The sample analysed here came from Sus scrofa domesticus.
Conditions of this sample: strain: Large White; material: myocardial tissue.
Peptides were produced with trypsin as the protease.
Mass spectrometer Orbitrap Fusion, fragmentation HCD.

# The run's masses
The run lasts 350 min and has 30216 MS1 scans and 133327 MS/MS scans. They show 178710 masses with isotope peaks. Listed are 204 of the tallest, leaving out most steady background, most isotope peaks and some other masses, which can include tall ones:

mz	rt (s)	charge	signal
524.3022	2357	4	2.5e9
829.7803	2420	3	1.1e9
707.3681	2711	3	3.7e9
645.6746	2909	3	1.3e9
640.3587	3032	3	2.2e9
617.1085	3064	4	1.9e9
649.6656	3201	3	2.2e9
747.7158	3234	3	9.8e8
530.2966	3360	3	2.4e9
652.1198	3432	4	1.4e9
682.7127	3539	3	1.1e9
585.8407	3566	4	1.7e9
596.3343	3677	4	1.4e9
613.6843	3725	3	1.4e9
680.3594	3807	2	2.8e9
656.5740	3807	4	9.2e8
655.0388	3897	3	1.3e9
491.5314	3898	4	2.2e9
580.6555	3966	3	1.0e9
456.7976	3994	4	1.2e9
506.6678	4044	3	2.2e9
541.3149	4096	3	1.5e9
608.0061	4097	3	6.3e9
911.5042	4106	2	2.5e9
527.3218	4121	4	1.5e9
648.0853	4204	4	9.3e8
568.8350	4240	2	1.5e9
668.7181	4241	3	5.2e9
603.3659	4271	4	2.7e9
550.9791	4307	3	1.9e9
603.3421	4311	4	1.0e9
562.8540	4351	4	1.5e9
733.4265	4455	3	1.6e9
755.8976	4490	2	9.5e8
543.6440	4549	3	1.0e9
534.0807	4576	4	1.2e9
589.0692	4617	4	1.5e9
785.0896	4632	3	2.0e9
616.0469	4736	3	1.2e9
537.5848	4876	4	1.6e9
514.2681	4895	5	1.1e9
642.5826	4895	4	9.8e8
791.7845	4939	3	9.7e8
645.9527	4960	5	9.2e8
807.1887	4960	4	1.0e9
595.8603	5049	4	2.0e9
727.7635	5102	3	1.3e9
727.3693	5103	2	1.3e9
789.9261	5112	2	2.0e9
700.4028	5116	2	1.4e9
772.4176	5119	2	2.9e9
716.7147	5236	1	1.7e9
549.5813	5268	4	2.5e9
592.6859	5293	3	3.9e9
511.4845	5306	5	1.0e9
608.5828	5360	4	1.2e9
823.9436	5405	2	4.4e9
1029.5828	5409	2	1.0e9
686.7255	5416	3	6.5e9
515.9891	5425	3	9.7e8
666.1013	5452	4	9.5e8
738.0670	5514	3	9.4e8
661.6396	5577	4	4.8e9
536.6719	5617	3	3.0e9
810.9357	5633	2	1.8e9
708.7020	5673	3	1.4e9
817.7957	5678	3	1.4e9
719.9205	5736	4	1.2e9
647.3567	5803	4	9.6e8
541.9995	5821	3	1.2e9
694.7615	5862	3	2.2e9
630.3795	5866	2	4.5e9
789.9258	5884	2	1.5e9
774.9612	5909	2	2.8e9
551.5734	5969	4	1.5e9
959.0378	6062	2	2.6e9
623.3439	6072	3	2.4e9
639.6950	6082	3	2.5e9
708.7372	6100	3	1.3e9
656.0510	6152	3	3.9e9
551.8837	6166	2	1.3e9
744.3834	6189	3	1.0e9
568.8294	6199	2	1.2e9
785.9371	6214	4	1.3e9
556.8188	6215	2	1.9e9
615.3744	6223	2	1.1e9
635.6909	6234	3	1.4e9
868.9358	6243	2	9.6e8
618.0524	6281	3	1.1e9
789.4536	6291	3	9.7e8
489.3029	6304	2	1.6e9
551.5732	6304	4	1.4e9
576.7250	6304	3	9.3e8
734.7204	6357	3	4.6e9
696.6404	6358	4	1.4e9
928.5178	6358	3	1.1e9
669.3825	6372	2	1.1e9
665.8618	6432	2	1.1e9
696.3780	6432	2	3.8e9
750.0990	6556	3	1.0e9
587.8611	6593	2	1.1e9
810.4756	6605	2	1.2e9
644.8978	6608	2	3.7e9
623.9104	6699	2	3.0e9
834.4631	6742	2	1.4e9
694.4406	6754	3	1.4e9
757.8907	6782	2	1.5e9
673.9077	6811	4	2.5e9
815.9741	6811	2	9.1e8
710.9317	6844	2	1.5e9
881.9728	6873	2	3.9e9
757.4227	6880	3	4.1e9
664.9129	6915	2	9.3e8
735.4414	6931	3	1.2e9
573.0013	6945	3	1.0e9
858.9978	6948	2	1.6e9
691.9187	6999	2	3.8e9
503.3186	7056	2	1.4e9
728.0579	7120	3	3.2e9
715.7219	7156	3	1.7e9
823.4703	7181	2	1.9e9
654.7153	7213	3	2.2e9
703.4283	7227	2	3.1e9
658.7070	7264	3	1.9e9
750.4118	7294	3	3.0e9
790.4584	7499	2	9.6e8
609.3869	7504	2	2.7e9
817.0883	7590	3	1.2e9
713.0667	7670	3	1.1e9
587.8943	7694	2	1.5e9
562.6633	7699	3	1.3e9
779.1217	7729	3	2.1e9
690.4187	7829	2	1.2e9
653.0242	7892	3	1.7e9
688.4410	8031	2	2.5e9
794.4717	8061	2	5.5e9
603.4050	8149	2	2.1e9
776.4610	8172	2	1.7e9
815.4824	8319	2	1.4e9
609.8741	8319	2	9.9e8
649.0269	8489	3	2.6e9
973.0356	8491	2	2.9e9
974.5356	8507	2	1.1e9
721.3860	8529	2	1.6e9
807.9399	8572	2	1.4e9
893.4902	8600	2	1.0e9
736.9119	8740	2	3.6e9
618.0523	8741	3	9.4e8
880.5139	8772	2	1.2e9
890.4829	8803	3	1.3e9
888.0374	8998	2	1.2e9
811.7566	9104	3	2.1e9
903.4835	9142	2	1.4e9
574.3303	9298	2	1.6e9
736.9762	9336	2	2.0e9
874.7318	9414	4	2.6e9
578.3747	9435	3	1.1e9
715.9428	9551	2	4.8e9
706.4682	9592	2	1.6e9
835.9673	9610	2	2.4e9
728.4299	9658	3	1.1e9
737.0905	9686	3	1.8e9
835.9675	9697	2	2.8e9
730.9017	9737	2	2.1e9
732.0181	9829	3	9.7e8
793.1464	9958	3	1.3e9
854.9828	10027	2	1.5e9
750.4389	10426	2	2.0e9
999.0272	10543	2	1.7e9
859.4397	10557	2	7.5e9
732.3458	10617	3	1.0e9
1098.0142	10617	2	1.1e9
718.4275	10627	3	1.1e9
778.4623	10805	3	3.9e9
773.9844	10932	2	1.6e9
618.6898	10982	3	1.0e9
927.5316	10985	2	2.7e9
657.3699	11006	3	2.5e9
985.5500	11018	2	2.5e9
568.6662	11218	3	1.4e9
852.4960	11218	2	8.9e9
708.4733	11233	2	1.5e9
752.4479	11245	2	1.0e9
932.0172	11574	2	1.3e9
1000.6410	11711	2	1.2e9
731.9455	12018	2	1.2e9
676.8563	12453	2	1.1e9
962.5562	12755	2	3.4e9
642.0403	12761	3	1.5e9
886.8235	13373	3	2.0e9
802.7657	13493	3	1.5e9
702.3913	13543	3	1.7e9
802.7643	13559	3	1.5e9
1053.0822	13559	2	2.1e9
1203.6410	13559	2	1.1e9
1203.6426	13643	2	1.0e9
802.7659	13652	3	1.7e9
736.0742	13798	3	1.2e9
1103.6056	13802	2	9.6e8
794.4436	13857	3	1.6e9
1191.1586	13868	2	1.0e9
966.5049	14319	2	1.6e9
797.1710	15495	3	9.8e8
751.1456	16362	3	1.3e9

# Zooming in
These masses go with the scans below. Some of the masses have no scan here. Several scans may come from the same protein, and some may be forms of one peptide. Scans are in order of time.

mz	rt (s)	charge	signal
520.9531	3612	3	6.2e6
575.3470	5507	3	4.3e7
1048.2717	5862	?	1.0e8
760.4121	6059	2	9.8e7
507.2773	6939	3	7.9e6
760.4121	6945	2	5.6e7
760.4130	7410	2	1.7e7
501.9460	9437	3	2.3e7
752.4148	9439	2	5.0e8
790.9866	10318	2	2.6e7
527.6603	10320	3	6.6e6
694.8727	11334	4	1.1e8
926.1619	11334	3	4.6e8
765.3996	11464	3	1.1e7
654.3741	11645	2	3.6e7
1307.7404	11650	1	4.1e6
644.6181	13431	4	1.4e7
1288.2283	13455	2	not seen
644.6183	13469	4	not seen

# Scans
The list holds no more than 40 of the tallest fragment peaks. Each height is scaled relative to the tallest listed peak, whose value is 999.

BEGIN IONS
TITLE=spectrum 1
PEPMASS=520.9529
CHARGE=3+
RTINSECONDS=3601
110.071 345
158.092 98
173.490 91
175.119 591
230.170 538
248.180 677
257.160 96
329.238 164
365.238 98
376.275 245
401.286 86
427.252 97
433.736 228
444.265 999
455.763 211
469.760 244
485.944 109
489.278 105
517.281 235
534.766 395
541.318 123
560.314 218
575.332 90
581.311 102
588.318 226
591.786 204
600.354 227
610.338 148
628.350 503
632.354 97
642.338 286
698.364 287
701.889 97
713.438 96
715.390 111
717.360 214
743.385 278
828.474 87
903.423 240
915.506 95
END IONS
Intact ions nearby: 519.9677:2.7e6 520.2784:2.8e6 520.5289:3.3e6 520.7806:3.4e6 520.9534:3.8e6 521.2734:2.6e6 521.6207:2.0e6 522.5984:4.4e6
Leading candidate: [TMT6plex]-VDPSIM[Carbamidomethyl]GGMIVR
Estimated probability: 0.70
Not ruled out: nothing close
Source protein: ATP synthase peripheral stalk subunit OSCP, mitochondrial (ATP5PO, Q2EN81), if the peptide is right
Annotated peaks: 158.092 [y(1)-17] | 175.119 [y(1)] | 230.170 [cleaved tag] | 257.160 [y(2)-17] | 329.238 [b(1)] | 444.265 [b(2)] | 541.318 [b(3)] | 575.332 [y(5)] | 600.354 [a(4)] | 610.338 [b(4)-18] | 628.350 [b(4)] | 632.354 [y(6)]

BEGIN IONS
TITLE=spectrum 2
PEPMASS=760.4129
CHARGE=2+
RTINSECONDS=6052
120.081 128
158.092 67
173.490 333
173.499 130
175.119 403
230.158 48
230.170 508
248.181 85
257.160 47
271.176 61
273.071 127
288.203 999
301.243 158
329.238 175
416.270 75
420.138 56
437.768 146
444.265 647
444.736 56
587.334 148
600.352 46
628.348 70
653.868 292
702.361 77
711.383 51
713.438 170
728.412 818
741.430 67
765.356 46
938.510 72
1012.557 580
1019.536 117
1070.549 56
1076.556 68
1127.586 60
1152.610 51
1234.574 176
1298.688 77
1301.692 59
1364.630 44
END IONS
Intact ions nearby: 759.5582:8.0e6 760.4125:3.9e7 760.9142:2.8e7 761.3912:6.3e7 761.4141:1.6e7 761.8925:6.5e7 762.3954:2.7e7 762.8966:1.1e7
Leading candidate: [TMT6plex]-VDPSIM[Oxidation]GGMIVR
Estimated probability: 0.80
Not ruled out: [TMT6plex]-VDPSIMGGM[Oxidation]IVR [0.10]
The site of the modification is ambiguous.
Source protein: ATP synthase peripheral stalk subunit OSCP, mitochondrial (ATP5PO, Q2EN81)
Annotated peaks, assuming the first: 158.092 [y(1)-17] | 175.119 [y(1)] | 230.170 [cleaved tag] | 257.160 [y(2)-17] | 301.243 [a(1)] | 329.238 [b(1)] | 416.270 [a(2)] | 444.265 [b(2)] | 600.352 [a(4)] | 628.348 [b(4)] | 713.438 [a(5)] | 728.412 [p-64^2+] | 741.430 [b(5)] | 938.510 [b(8)-64] | 1012.557 [y(10)-64] | 1076.556 [y(10)] | 1127.586 [y(11)-64]

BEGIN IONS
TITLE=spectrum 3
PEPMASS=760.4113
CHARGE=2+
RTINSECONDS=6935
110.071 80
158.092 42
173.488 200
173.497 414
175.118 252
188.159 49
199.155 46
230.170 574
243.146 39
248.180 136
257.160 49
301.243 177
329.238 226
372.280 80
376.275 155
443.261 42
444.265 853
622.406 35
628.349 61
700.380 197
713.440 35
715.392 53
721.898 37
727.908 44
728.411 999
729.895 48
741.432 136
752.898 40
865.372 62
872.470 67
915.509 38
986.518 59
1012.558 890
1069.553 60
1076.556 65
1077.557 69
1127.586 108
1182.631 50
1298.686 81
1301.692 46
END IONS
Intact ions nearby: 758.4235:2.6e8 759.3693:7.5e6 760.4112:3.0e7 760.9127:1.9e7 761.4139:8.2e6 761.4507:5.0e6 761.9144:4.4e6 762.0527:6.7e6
Leading candidate: [TMT6plex]-VDPSIMGGM[Oxidation]IVR
Estimated probability: 0.98
Not ruled out: nothing close
Source protein: ATP synthase peripheral stalk subunit OSCP, mitochondrial (ATP5PO, Q2EN81)
Annotated peaks: 158.092 [y(1)-17] | 175.118 [y(1)] | 230.170 [cleaved tag] | 257.160 [y(2)-17] | 301.243 [a(1)] | 329.238 [b(1)] | 444.265 [b(2)] | 628.349 [b(4)] | 713.440 [a(5)] | 715.392 [y(7)-64] | 728.411 [p-64^2+] | 741.432 [b(5)] | 872.470 [b(6)] | 915.509 [y(9)-64] | 986.518 [b(8)] | 1012.558 [y(10)-64] | 1069.553 [b(9)-64] | 1076.556 [y(10)] | 1077.557 [y(10) 13C] | 1127.586 [y(11)-64] | 1182.631 [b(10)-64]

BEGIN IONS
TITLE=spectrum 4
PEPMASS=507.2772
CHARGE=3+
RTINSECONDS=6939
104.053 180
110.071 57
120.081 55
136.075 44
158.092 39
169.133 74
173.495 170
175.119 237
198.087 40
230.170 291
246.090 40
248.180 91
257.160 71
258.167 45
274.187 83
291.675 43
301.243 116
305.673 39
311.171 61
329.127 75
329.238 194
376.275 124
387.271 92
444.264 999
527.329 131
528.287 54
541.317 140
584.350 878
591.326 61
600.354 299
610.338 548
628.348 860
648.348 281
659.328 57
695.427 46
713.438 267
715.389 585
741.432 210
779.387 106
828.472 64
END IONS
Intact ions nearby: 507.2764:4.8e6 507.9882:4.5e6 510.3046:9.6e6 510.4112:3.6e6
The same neutral mass as scan 3, at another charge and at about the same time. The peaks in common include that scan's b(1), b(2), b(4), b(5) and y(1).
Leading candidate: [TMT6plex]-VDPSIMGGM[Oxidation]IVR
Estimated probability: 0.99
Not ruled out: nothing close
Source protein: ATP synthase peripheral stalk subunit OSCP, mitochondrial (ATP5PO, Q2EN81)
Annotated peaks: 104.053 [immonium M] | 158.092 [y(1)-17] | 175.119 [y(1)] | 230.170 [cleaved tag] | 246.090 [internal MGG] | 257.160 [y(2)-17] | 274.187 [y(2)] | 301.243 [a(1)] | 329.238 [b(1)] | 387.271 [y(3)] | 444.264 [b(2)] | 527.329 [y(5)-64] | 541.317 [b(3)] | 584.350 [y(6)-64] | 591.326 [y(5)] | 600.354 [a(4)] | 610.338 [b(4)-18] | 628.348 [b(4)] | 648.348 [y(6)] | 713.438 [a(5)] | 715.389 [y(7)-64] | 741.432 [b(5)] | 779.387 [y(7)] | 828.472 [y(8)-64]

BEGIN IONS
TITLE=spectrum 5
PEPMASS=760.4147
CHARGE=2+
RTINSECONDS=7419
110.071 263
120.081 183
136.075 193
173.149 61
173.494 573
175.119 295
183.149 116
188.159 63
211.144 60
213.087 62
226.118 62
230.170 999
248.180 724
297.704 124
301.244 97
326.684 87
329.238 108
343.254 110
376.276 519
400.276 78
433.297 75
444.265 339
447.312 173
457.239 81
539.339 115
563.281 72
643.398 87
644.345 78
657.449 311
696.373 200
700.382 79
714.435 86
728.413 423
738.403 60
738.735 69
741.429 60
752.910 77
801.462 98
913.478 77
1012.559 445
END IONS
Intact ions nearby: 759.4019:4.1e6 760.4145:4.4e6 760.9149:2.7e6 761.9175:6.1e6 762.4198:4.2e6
Same neutral mass as scan 4, at another charge, but 8 min later. A modification may sit on another residue here, which would move the fragments between the two sites. Shared peaks include scan 4's b(1), b(2), b(5) and y(1).
Leading candidate: [TMT6plex]-VDPSIM[Oxidation]GGMIVR
Estimated probability: 0.50
Not ruled out: [TMT6plex]-VDPSIMGGM[Oxidation]IVR [0.40]
The site of the modification is ambiguous.
Source protein: ATP synthase peripheral stalk subunit OSCP, mitochondrial (ATP5PO, Q2EN81)
Annotated peaks, assuming the first: 175.119 [y(1)] | 230.170 [cleaved tag] | 301.244 [a(1)] | 329.238 [b(1)] | 444.265 [b(2)] | 728.413 [p-64^2+] | 741.429 [b(5)] | 1012.559 [y(10)-64]

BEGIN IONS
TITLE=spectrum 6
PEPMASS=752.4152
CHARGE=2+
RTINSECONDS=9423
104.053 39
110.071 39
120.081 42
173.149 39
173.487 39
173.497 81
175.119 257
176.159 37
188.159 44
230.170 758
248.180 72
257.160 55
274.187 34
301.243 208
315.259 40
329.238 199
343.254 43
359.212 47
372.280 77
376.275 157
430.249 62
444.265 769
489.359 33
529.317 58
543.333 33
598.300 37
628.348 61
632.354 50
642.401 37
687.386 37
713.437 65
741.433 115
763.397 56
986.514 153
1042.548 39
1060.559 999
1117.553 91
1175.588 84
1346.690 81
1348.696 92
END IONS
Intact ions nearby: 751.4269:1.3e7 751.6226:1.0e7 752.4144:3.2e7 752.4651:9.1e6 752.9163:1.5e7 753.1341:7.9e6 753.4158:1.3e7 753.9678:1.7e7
Against scan 3, the neutral mass is about 15.99 Da lighter. Recurring here: scan 3's b(1), b(2), b(4), b(5), b(8) and y(1). Shifted by that mass: scan 3's y(10) to 1060.559.
Leading candidate: [TMT6plex]-VDPSIMGGMIVR
Estimated probability: 0.99
Not ruled out: nothing close
Source protein: ATP synthase peripheral stalk subunit OSCP, mitochondrial (ATP5PO, Q2EN81)
Annotated peaks: 104.053 [immonium M] | 175.119 [y(1)] | 230.170 [cleaved tag] | 257.160 [y(2)-17] | 274.187 [y(2)] | 301.243 [a(1)] | 329.238 [b(1)] | 444.265 [b(2)] | 628.348 [b(4)] | 632.354 [y(6)] | 713.437 [a(5)] | 741.433 [b(5)] | 763.397 [y(7)] | 986.514 [b(8)] | 1042.548 [y(10)-18] | 1060.559 [y(10)] | 1117.553 [b(9)] | 1175.588 [y(11)]

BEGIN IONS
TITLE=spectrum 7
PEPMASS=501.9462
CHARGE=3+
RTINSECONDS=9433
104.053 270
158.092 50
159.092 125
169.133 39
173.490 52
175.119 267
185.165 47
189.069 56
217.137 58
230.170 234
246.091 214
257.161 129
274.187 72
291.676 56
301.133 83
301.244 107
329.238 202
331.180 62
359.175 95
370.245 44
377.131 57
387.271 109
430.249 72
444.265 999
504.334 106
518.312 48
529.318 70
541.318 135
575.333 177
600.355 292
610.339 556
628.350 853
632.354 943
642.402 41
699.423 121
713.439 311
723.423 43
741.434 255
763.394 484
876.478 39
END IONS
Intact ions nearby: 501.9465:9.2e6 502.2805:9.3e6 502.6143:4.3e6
The same neutral mass as scan 6, at another charge and at about the same time. The peaks in common include scan 6's b(1), b(2), b(4), b(5), y(1), y(2), y(6) and y(7).
Leading candidate: [TMT6plex]-VDPSIMGGMIVR
Estimated probability: 0.99
Not ruled out: nothing close
Source protein: ATP synthase peripheral stalk subunit OSCP, mitochondrial (ATP5PO, Q2EN81)
Annotated peaks: 104.053 [immonium M] | 158.092 [y(1)-17] | 175.119 [y(1)] | 189.069 [internal MG] | 230.170 [cleaved tag] | 246.091 [internal MGG] | 257.161 [y(2)-17] | 274.187 [y(2)] | 301.244 [a(1)] | 329.238 [b(1)] | 359.175 [internal IMGG] | 370.245 [y(3)-17] | 377.131 [internal MGGM] | 387.271 [y(3)] | 444.265 [b(2)] | 518.312 [y(4)] | 541.318 [b(3)] | 575.333 [y(5)] | 600.355 [a(4)] | 610.339 [b(4)-18] | 628.350 [b(4)] | 632.354 [y(6)] | 713.439 [a(5)] | 723.423 [b(5)-18] | 741.434 [b(5)] | 763.394 [y(7)] | 876.478 [y(8)]

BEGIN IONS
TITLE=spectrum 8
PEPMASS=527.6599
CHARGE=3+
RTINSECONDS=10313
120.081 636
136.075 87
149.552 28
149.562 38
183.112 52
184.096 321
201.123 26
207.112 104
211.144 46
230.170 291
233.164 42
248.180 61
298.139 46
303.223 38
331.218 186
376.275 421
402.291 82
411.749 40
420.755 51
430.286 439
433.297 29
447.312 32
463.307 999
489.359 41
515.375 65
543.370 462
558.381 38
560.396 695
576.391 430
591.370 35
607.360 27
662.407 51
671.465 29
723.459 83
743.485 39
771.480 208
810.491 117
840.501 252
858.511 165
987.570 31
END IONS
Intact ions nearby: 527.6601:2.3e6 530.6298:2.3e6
Leading candidate: [TMT6plex]-TVLK[Succinyl]SFLSK[TMT6plex]
Estimated probability: 0.90
Not ruled out: nothing close
Source protein: ATP synthase peripheral stalk subunit OSCP, mitochondrial (ATP5PO, Q2EN81)
Annotated peaks: 120.081 [immonium F] | 183.112 [internal LS-18] | 201.123 [internal LS] | 230.170 [cleaved tag] | 303.223 [a(1)] | 331.218 [b(1)] | 376.275 [y(1)] | 402.291 [a(2)] | 420.755 [b(5)-18^2+] | 430.286 [b(2)] | 463.307 [y(2)] | 515.375 [a(3)] | 543.370 [b(3)] | 558.381 [y(3)-18] | 576.391 [y(3)] | 723.459 [y(4)] | 743.485 [a(4)] | 771.480 [b(4)] | 810.491 [y(5)] | 840.501 [b(5)-18] | 858.511 [b(5)] | 987.570 [b(6)-18]

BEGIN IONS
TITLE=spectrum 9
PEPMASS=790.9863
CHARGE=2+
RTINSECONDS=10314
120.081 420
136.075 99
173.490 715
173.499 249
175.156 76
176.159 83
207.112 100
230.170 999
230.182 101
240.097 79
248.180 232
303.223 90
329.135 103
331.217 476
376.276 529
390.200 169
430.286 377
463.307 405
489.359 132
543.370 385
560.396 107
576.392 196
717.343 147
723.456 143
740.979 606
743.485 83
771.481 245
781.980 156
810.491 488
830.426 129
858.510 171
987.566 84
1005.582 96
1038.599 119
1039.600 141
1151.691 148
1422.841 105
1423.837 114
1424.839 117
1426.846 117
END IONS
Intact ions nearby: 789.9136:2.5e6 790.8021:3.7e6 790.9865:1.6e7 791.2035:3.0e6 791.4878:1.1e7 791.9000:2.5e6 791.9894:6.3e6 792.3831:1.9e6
Same neutral mass as scan 8, in a different charge state and at about the same time. Shared peaks include scan 8's b(3), b(4), b(5), y(1), y(2), y(3), y(4) and y(5).
Leading candidate: [TMT6plex]-TVLK[Succinyl]SFLSK[TMT6plex]
Estimated probability: 0.90
Not ruled out: nothing close
Source protein: ATP synthase peripheral stalk subunit OSCP, mitochondrial (ATP5PO, Q2EN81)
Annotated peaks: 120.081 [immonium F] | 230.170 [cleaved tag] | 303.223 [a(1)] | 331.217 [b(1)] | 376.276 [y(1)] | 430.286 [b(2)] | 463.307 [y(2)] | 543.370 [b(3)] | 576.392 [y(3)] | 723.456 [y(4)] | 743.485 [a(4)] | 771.481 [b(4)] | 781.980 [p-18^2+] | 810.491 [y(5)] | 858.510 [b(5)] | 987.566 [b(6)-18] | 1005.582 [b(6)] | 1038.599 [y(6)] | 1039.600 [y(6) 13C] | 1151.691 [y(7)]

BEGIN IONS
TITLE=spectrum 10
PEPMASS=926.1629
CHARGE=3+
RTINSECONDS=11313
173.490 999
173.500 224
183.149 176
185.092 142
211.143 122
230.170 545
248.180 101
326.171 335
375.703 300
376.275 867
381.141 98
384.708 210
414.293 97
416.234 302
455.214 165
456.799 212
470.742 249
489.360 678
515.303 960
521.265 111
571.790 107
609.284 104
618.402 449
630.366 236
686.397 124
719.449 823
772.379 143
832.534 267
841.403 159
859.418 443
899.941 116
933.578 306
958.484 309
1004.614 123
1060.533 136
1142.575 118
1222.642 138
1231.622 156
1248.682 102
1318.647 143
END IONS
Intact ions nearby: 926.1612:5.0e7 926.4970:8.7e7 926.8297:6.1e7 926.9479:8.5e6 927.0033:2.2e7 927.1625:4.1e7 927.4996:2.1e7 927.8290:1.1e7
Leading candidate: [TMT6plex]-GEVPC[Carbamidomethyl]SVTTASPLDEATLTELK[TMT6plex]
Estimated probability: 0.99
Not ruled out: nothing close
Source protein: ATP synthase peripheral stalk subunit OSCP, mitochondrial (ATP5PO, Q2EN81)
Annotated peaks: 183.149 [internal PL-28] | 185.092 [internal SP] | 211.143 [internal PL] | 230.170 [cleaved tag] | 326.171 [internal EVP] | 376.275 [y(1)] | 416.234 [b(2)] | 455.214 [internal PLDE] | 489.360 [y(2)] | 515.303 [b(3)] | 618.402 [y(3)] | 719.449 [y(4)] | 772.379 [b(5)] | 832.534 [y(5)] | 841.403 [b(6)-18] | 859.418 [b(6)] | 933.578 [y(6)] | 958.484 [b(7)] | 1004.614 [y(7)] | 1142.575 [b(9)-18] | 1231.622 [b(10)] | 1248.682 [y(9)] | 1318.647 [b(11)]

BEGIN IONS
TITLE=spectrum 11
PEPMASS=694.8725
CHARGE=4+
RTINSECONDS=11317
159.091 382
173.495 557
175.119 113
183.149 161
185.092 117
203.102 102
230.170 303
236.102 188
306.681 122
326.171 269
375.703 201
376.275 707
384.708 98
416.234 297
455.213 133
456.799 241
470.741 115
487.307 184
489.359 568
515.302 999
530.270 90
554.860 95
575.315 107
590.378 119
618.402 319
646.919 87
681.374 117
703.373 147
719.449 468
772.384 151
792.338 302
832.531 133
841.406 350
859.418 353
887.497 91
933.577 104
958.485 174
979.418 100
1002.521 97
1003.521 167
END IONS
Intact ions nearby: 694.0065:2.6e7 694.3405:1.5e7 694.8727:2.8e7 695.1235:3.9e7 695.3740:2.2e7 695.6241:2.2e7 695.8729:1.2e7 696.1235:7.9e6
Same neutral mass as scan 10, in a different charge state and at about the same time. The peaks in common include scan 10's b(6), b(7), y(1), y(2), y(3), y(4), y(5) and y(6).
Leading candidate: [TMT6plex]-GEVPC[Carbamidomethyl]SVTTASPLDEATLTELK[TMT6plex]
Estimated probability: 0.99
Not ruled out: nothing close
Source protein: ATP synthase peripheral stalk subunit OSCP, mitochondrial (ATP5PO, Q2EN81)
Annotated peaks: 185.092 [internal SP] | 203.102 [internal TT] | 230.170 [cleaved tag] | 326.171 [internal EVP] | 376.275 [y(1)] | 416.234 [b(2)] | 455.213 [internal PLDE] | 487.307 [a(3)] | 489.359 [y(2)] | 515.302 [b(3)] | 618.402 [y(3)] | 719.449 [y(4)] | 772.384 [b(5)] | 832.531 [y(5)] | 841.406 [b(6)-18] | 859.418 [b(6)] | 933.577 [y(6)] | 958.485 [b(7)]
Probably mixed in: [TMT6plex]-EGC[Carbamidomethyl]SEWVDALQGLTER, charge 3, m/z 693.67; its peaks: 175.119 [y(1)] | 575.315 [y(5)] | 703.373 [y(6)] | 792.338 [b(5)] | 887.497 [y(8)] | 1002.521 [y(9)]

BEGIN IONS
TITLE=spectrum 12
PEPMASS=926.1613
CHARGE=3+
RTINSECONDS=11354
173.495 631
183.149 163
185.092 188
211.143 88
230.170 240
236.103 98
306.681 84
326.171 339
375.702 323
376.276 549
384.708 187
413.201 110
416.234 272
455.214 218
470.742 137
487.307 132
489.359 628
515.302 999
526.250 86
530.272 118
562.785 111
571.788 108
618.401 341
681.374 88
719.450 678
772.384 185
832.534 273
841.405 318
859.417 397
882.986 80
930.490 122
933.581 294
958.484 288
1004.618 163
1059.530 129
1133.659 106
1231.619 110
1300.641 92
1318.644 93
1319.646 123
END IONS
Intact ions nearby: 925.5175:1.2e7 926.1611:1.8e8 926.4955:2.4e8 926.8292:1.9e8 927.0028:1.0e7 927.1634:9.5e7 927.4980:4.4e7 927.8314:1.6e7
Same neutral mass as scan 11, at another charge. Shared peaks include that scan's b(6), b(7), y(1), y(2), y(3), y(4), y(5) and y(6).
Leading candidate: [TMT6plex]-GEVPC[Carbamidomethyl]SVTTASPLDEATLTELK[TMT6plex]
Estimated probability: 0.99
Not ruled out: nothing close
Source protein: ATP synthase peripheral stalk subunit OSCP, mitochondrial (ATP5PO, Q2EN81)
Annotated peaks: 183.149 [internal PL-28] | 185.092 [internal SP] | 211.143 [internal PL] | 230.170 [cleaved tag] | 326.171 [internal EVP] | 376.276 [y(1)] | 413.201 [internal SPLD] | 416.234 [b(2)] | 455.214 [internal PLDE] | 487.307 [a(3)] | 489.359 [y(2)] | 515.302 [b(3)] | 526.250 [internal PLDEA] | 618.401 [y(3)] | 719.450 [y(4)] | 772.384 [b(5)] | 832.534 [y(5)] | 841.405 [b(6)-18] | 859.417 [b(6)] | 930.490 [a(7)] | 933.581 [y(6)] | 958.484 [b(7)] | 1004.618 [y(7)] | 1059.530 [b(8)] | 1133.659 [y(8)] | 1231.619 [b(10)] | 1300.641 [b(11)-18] | 1318.644 [b(11)] | 1319.646 [b(11) 13C]

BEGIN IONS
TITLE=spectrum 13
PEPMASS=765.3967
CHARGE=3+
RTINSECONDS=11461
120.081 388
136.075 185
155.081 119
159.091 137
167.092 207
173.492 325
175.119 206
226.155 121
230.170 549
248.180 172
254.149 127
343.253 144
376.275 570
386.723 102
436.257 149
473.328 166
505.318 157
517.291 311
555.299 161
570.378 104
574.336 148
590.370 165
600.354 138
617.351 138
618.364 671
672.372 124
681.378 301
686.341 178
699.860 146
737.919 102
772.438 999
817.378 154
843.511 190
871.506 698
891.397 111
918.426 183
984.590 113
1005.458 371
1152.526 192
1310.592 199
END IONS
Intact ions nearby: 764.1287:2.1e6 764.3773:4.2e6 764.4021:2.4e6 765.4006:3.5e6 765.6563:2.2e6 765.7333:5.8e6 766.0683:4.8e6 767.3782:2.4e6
Leading candidate: [TMT6plex]-LSSTPGVISAFSTMMSVH[Carbamidomethyl]R
Estimated probability: 0.70
Not ruled out: nothing close
Source protein: ATP synthase peripheral stalk subunit OSCP, mitochondrial (ATP5PO, Q2EN81), if the peptide is right
Annotated peaks: 120.081 [immonium F] | 155.081 [internal PG] | 175.119 [y(1)] | 230.170 [cleaved tag] | 254.149 [internal PGV] | 343.253 [b(1)] | 555.299 [y(4)] | 590.370 [a(4)] | 600.354 [b(4)-18] | 618.364 [b(4)] | 686.341 [y(5)] | 772.438 [b(6)] | 817.378 [y(6)] | 843.511 [a(7)] | 871.506 [b(7)] | 918.426 [y(7)] | 984.590 [b(8)] | 1005.458 [y(8)] | 1152.526 [y(9)] | 1310.592 [y(11)]

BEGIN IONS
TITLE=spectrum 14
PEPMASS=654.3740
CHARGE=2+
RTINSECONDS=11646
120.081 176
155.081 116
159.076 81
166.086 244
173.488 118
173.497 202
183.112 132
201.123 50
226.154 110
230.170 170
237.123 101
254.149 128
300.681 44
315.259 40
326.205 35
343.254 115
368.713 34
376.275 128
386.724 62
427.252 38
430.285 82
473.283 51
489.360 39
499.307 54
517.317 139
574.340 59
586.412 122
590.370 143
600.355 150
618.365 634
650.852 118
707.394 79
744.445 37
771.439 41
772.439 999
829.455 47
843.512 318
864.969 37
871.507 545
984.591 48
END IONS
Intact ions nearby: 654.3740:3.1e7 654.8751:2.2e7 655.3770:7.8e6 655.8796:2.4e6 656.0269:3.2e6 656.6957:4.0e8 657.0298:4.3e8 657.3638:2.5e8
Leading candidate: [TMT6plex]-LSSTPGVISAF
Estimated probability: 0.99
Not ruled out: nothing close
Source protein: ATP synthase peripheral stalk subunit OSCP, mitochondrial (ATP5PO, Q2EN81)
Annotated peaks: 120.081 [immonium F] | 155.081 [internal PG] | 159.076 [internal SA] | 166.086 [y(1)] | 183.112 [internal IS-18] | 201.123 [internal IS] | 230.170 [cleaved tag] | 237.123 [y(2)] | 254.149 [internal PGV] | 315.259 [a(1)] | 343.254 [b(1)] | 430.285 [b(2)] | 499.307 [b(3)-18] | 517.317 [b(3)] | 590.370 [a(4)] | 600.355 [b(4)-18] | 618.365 [b(4)] | 744.445 [a(6)] | 772.439 [b(6)] | 843.512 [a(7)] | 871.507 [b(7)] | 984.591 [b(8)]

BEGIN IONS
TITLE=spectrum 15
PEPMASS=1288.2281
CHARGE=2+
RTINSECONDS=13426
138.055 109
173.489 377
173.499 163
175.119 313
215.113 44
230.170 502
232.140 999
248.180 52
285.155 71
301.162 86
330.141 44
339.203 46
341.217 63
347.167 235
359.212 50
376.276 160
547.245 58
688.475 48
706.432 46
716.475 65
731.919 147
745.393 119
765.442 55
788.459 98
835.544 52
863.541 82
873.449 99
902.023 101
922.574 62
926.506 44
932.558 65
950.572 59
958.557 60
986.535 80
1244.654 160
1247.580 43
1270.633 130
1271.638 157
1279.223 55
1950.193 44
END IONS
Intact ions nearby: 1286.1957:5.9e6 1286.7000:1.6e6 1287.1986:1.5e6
Leading candidate: [TMT6plex]-EK[TMT6plex]FSPLTSNLINLLAEN[Deamidated]GR
Estimated probability: 0.99
Not ruled out: nothing close
Source protein: ATP synthase peripheral stalk subunit OSCP, mitochondrial (ATP5PO, Q2EN81)
Annotated peaks: 175.119 [y(1)] | 215.113 [y(2)-17] | 230.170 [cleaved tag] | 232.140 [y(2)] | 330.141 [y(3)-17] | 341.217 [internal NLI] | 347.167 [y(3)] | 359.212 [b(1)] | 547.245 [y(5)] | 688.475 [a(2)] | 716.475 [b(2)] | 731.919 [b(9)^2+] | 788.459 [b(10)^2+] | 835.544 [a(3)] | 863.541 [b(3)] | 902.023 [b(12)^2+] | 922.574 [a(4)] | 932.558 [b(4)-18] | 950.572 [b(4)] | 958.557 [b(13)^2+] | 1279.223 [p-18^2+]

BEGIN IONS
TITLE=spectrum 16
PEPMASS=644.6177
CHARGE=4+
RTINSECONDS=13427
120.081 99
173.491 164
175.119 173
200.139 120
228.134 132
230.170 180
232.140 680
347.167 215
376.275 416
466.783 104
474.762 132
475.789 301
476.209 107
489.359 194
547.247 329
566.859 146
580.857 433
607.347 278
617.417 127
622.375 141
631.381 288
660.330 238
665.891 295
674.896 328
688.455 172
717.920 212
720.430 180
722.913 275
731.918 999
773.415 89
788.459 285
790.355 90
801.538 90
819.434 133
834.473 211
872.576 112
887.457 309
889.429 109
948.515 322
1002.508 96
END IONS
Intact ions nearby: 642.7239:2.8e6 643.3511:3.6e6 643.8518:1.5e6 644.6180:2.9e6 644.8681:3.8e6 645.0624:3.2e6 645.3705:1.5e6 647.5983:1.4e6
Same neutral mass as scan 15, at another charge and at about the same time. Recurring here: that scan's b(9)^2+, b(10)^2+, y(1), y(2), y(3) and y(5).
Leading candidate: [TMT6plex]-EK[TMT6plex]FSPLTSNLINLLAEN[Deamidated]GR
Estimated probability: 0.99
Not ruled out: nothing close
Source protein: ATP synthase peripheral stalk subunit OSCP, mitochondrial (ATP5PO, Q2EN81)
Annotated peaks: 120.081 [immonium F] | 175.119 [y(1)] | 200.139 [internal NL-28] | 228.134 [internal NL] | 230.170 [cleaved tag] | 232.140 [y(2)] | 347.167 [y(3)] | 466.783 [b(4)-18^2+] | 475.789 [b(4)^2+] | 476.209 [y(4)] | 547.247 [y(5)] | 580.857 [b(6)^2+] | 622.375 [b(7)-18^2+] | 631.381 [b(7)^2+] | 660.330 [y(6)] | 665.891 [b(8)-18^2+] | 674.896 [b(8)^2+] | 722.913 [b(9)-18^2+] | 731.918 [b(9)^2+] | 773.415 [y(7)] | 788.459 [b(10)^2+] | 887.457 [y(8)]

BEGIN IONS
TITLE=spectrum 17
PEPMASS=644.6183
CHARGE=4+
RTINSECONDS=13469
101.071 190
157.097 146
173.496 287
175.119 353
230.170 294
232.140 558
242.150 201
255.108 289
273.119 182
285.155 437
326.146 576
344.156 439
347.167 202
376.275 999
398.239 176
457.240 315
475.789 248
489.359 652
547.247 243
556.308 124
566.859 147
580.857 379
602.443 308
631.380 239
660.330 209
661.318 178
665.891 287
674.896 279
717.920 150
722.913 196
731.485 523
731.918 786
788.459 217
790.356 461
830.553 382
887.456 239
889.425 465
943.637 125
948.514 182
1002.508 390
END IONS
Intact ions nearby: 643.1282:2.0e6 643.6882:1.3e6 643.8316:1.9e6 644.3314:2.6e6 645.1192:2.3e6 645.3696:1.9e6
The same precursor as scan 16. Recurring here: that scan's b(9)^2+, b(10)^2+, y(1), y(2), y(3), y(5), y(6) and y(8).
Leading candidate: [TMT6plex]-EK[TMT6plex]FSPLTSNLINLLAEN[Deamidated]GR
Estimated probability: 0.99
Not ruled out: nothing close
Source protein: ATP synthase peripheral stalk subunit OSCP, mitochondrial (ATP5PO, Q2EN81)
Annotated peaks: 175.119 [y(1)] | 230.170 [cleaved tag] | 232.140 [y(2)] | 347.167 [y(3)] | 475.789 [b(4)^2+] | 547.247 [y(5)] | 580.857 [b(6)^2+] | 631.380 [b(7)^2+] | 660.330 [y(6)] | 665.891 [b(8)-18^2+] | 674.896 [b(8)^2+] | 722.913 [b(9)-18^2+] | 731.918 [b(9)^2+] | 788.459 [b(10)^2+] | 887.456 [y(8)]

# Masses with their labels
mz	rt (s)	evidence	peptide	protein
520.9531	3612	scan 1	[TMT6plex]-VDPSIM[Carbamidomethyl]GGMIVR (uncertain)	ATP5PO, if the peptide is right
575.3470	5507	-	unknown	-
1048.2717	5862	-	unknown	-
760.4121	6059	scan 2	[TMT6plex]-VDPSIM[Oxidation]GGMIVR (site uncertain)	ATP5PO
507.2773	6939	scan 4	[TMT6plex]-VDPSIMGGM[Oxidation]IVR	ATP5PO
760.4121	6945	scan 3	[TMT6plex]-VDPSIMGGM[Oxidation]IVR	ATP5PO
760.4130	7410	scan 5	[TMT6plex]-VDPSIM[Oxidation]GGMIVR (site uncertain)	ATP5PO
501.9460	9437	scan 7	[TMT6plex]-VDPSIMGGMIVR	ATP5PO
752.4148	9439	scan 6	[TMT6plex]-VDPSIMGGMIVR	ATP5PO
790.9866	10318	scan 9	[TMT6plex]-TVLK[Succinyl]SFLSK[TMT6plex]	ATP5PO
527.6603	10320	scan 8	[TMT6plex]-TVLK[Succinyl]SFLSK[TMT6plex]	ATP5PO
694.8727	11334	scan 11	[TMT6plex]-GEVPC[Carbamidomethyl]SVTTASPLDEATLTELK[TMT6plex]	ATP5PO
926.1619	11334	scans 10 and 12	[TMT6plex]-GEVPC[Carbamidomethyl]SVTTASPLDEATLTELK[TMT6plex]	ATP5PO
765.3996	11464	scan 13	[TMT6plex]-LSSTPGVISAFSTMMSVH[Carbamidomethyl]R (uncertain)	ATP5PO, if the peptide is right
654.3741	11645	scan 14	[TMT6plex]-LSSTPGVISAF	ATP5PO
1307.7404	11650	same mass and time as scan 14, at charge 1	[TMT6plex]-LSSTPGVISAF	ATP5PO
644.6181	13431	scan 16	[TMT6plex]-EK[TMT6plex]FSPLTSNLINLLAEN[Deamidated]GR	ATP5PO
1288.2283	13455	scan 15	[TMT6plex]-EK[TMT6plex]FSPLTSNLINLLAEN[Deamidated]GR	ATP5PO
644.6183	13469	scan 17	[TMT6plex]-EK[TMT6plex]FSPLTSNLINLLAEN[Deamidated]GR	ATP5PO

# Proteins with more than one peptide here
- Scans 2, 3, 4, 5, 6, 7, 8, 9, 10, 11, 12, 14, 15, 16 and 17: 5 peptides of ATP synthase peripheral stalk subunit OSCP, mitochondrial (ATP5PO, Q2EN81). These scans cover residues 99-128, 137-167 and 177-188 of its 213 residues. Scans 1 and 13 may belong here too.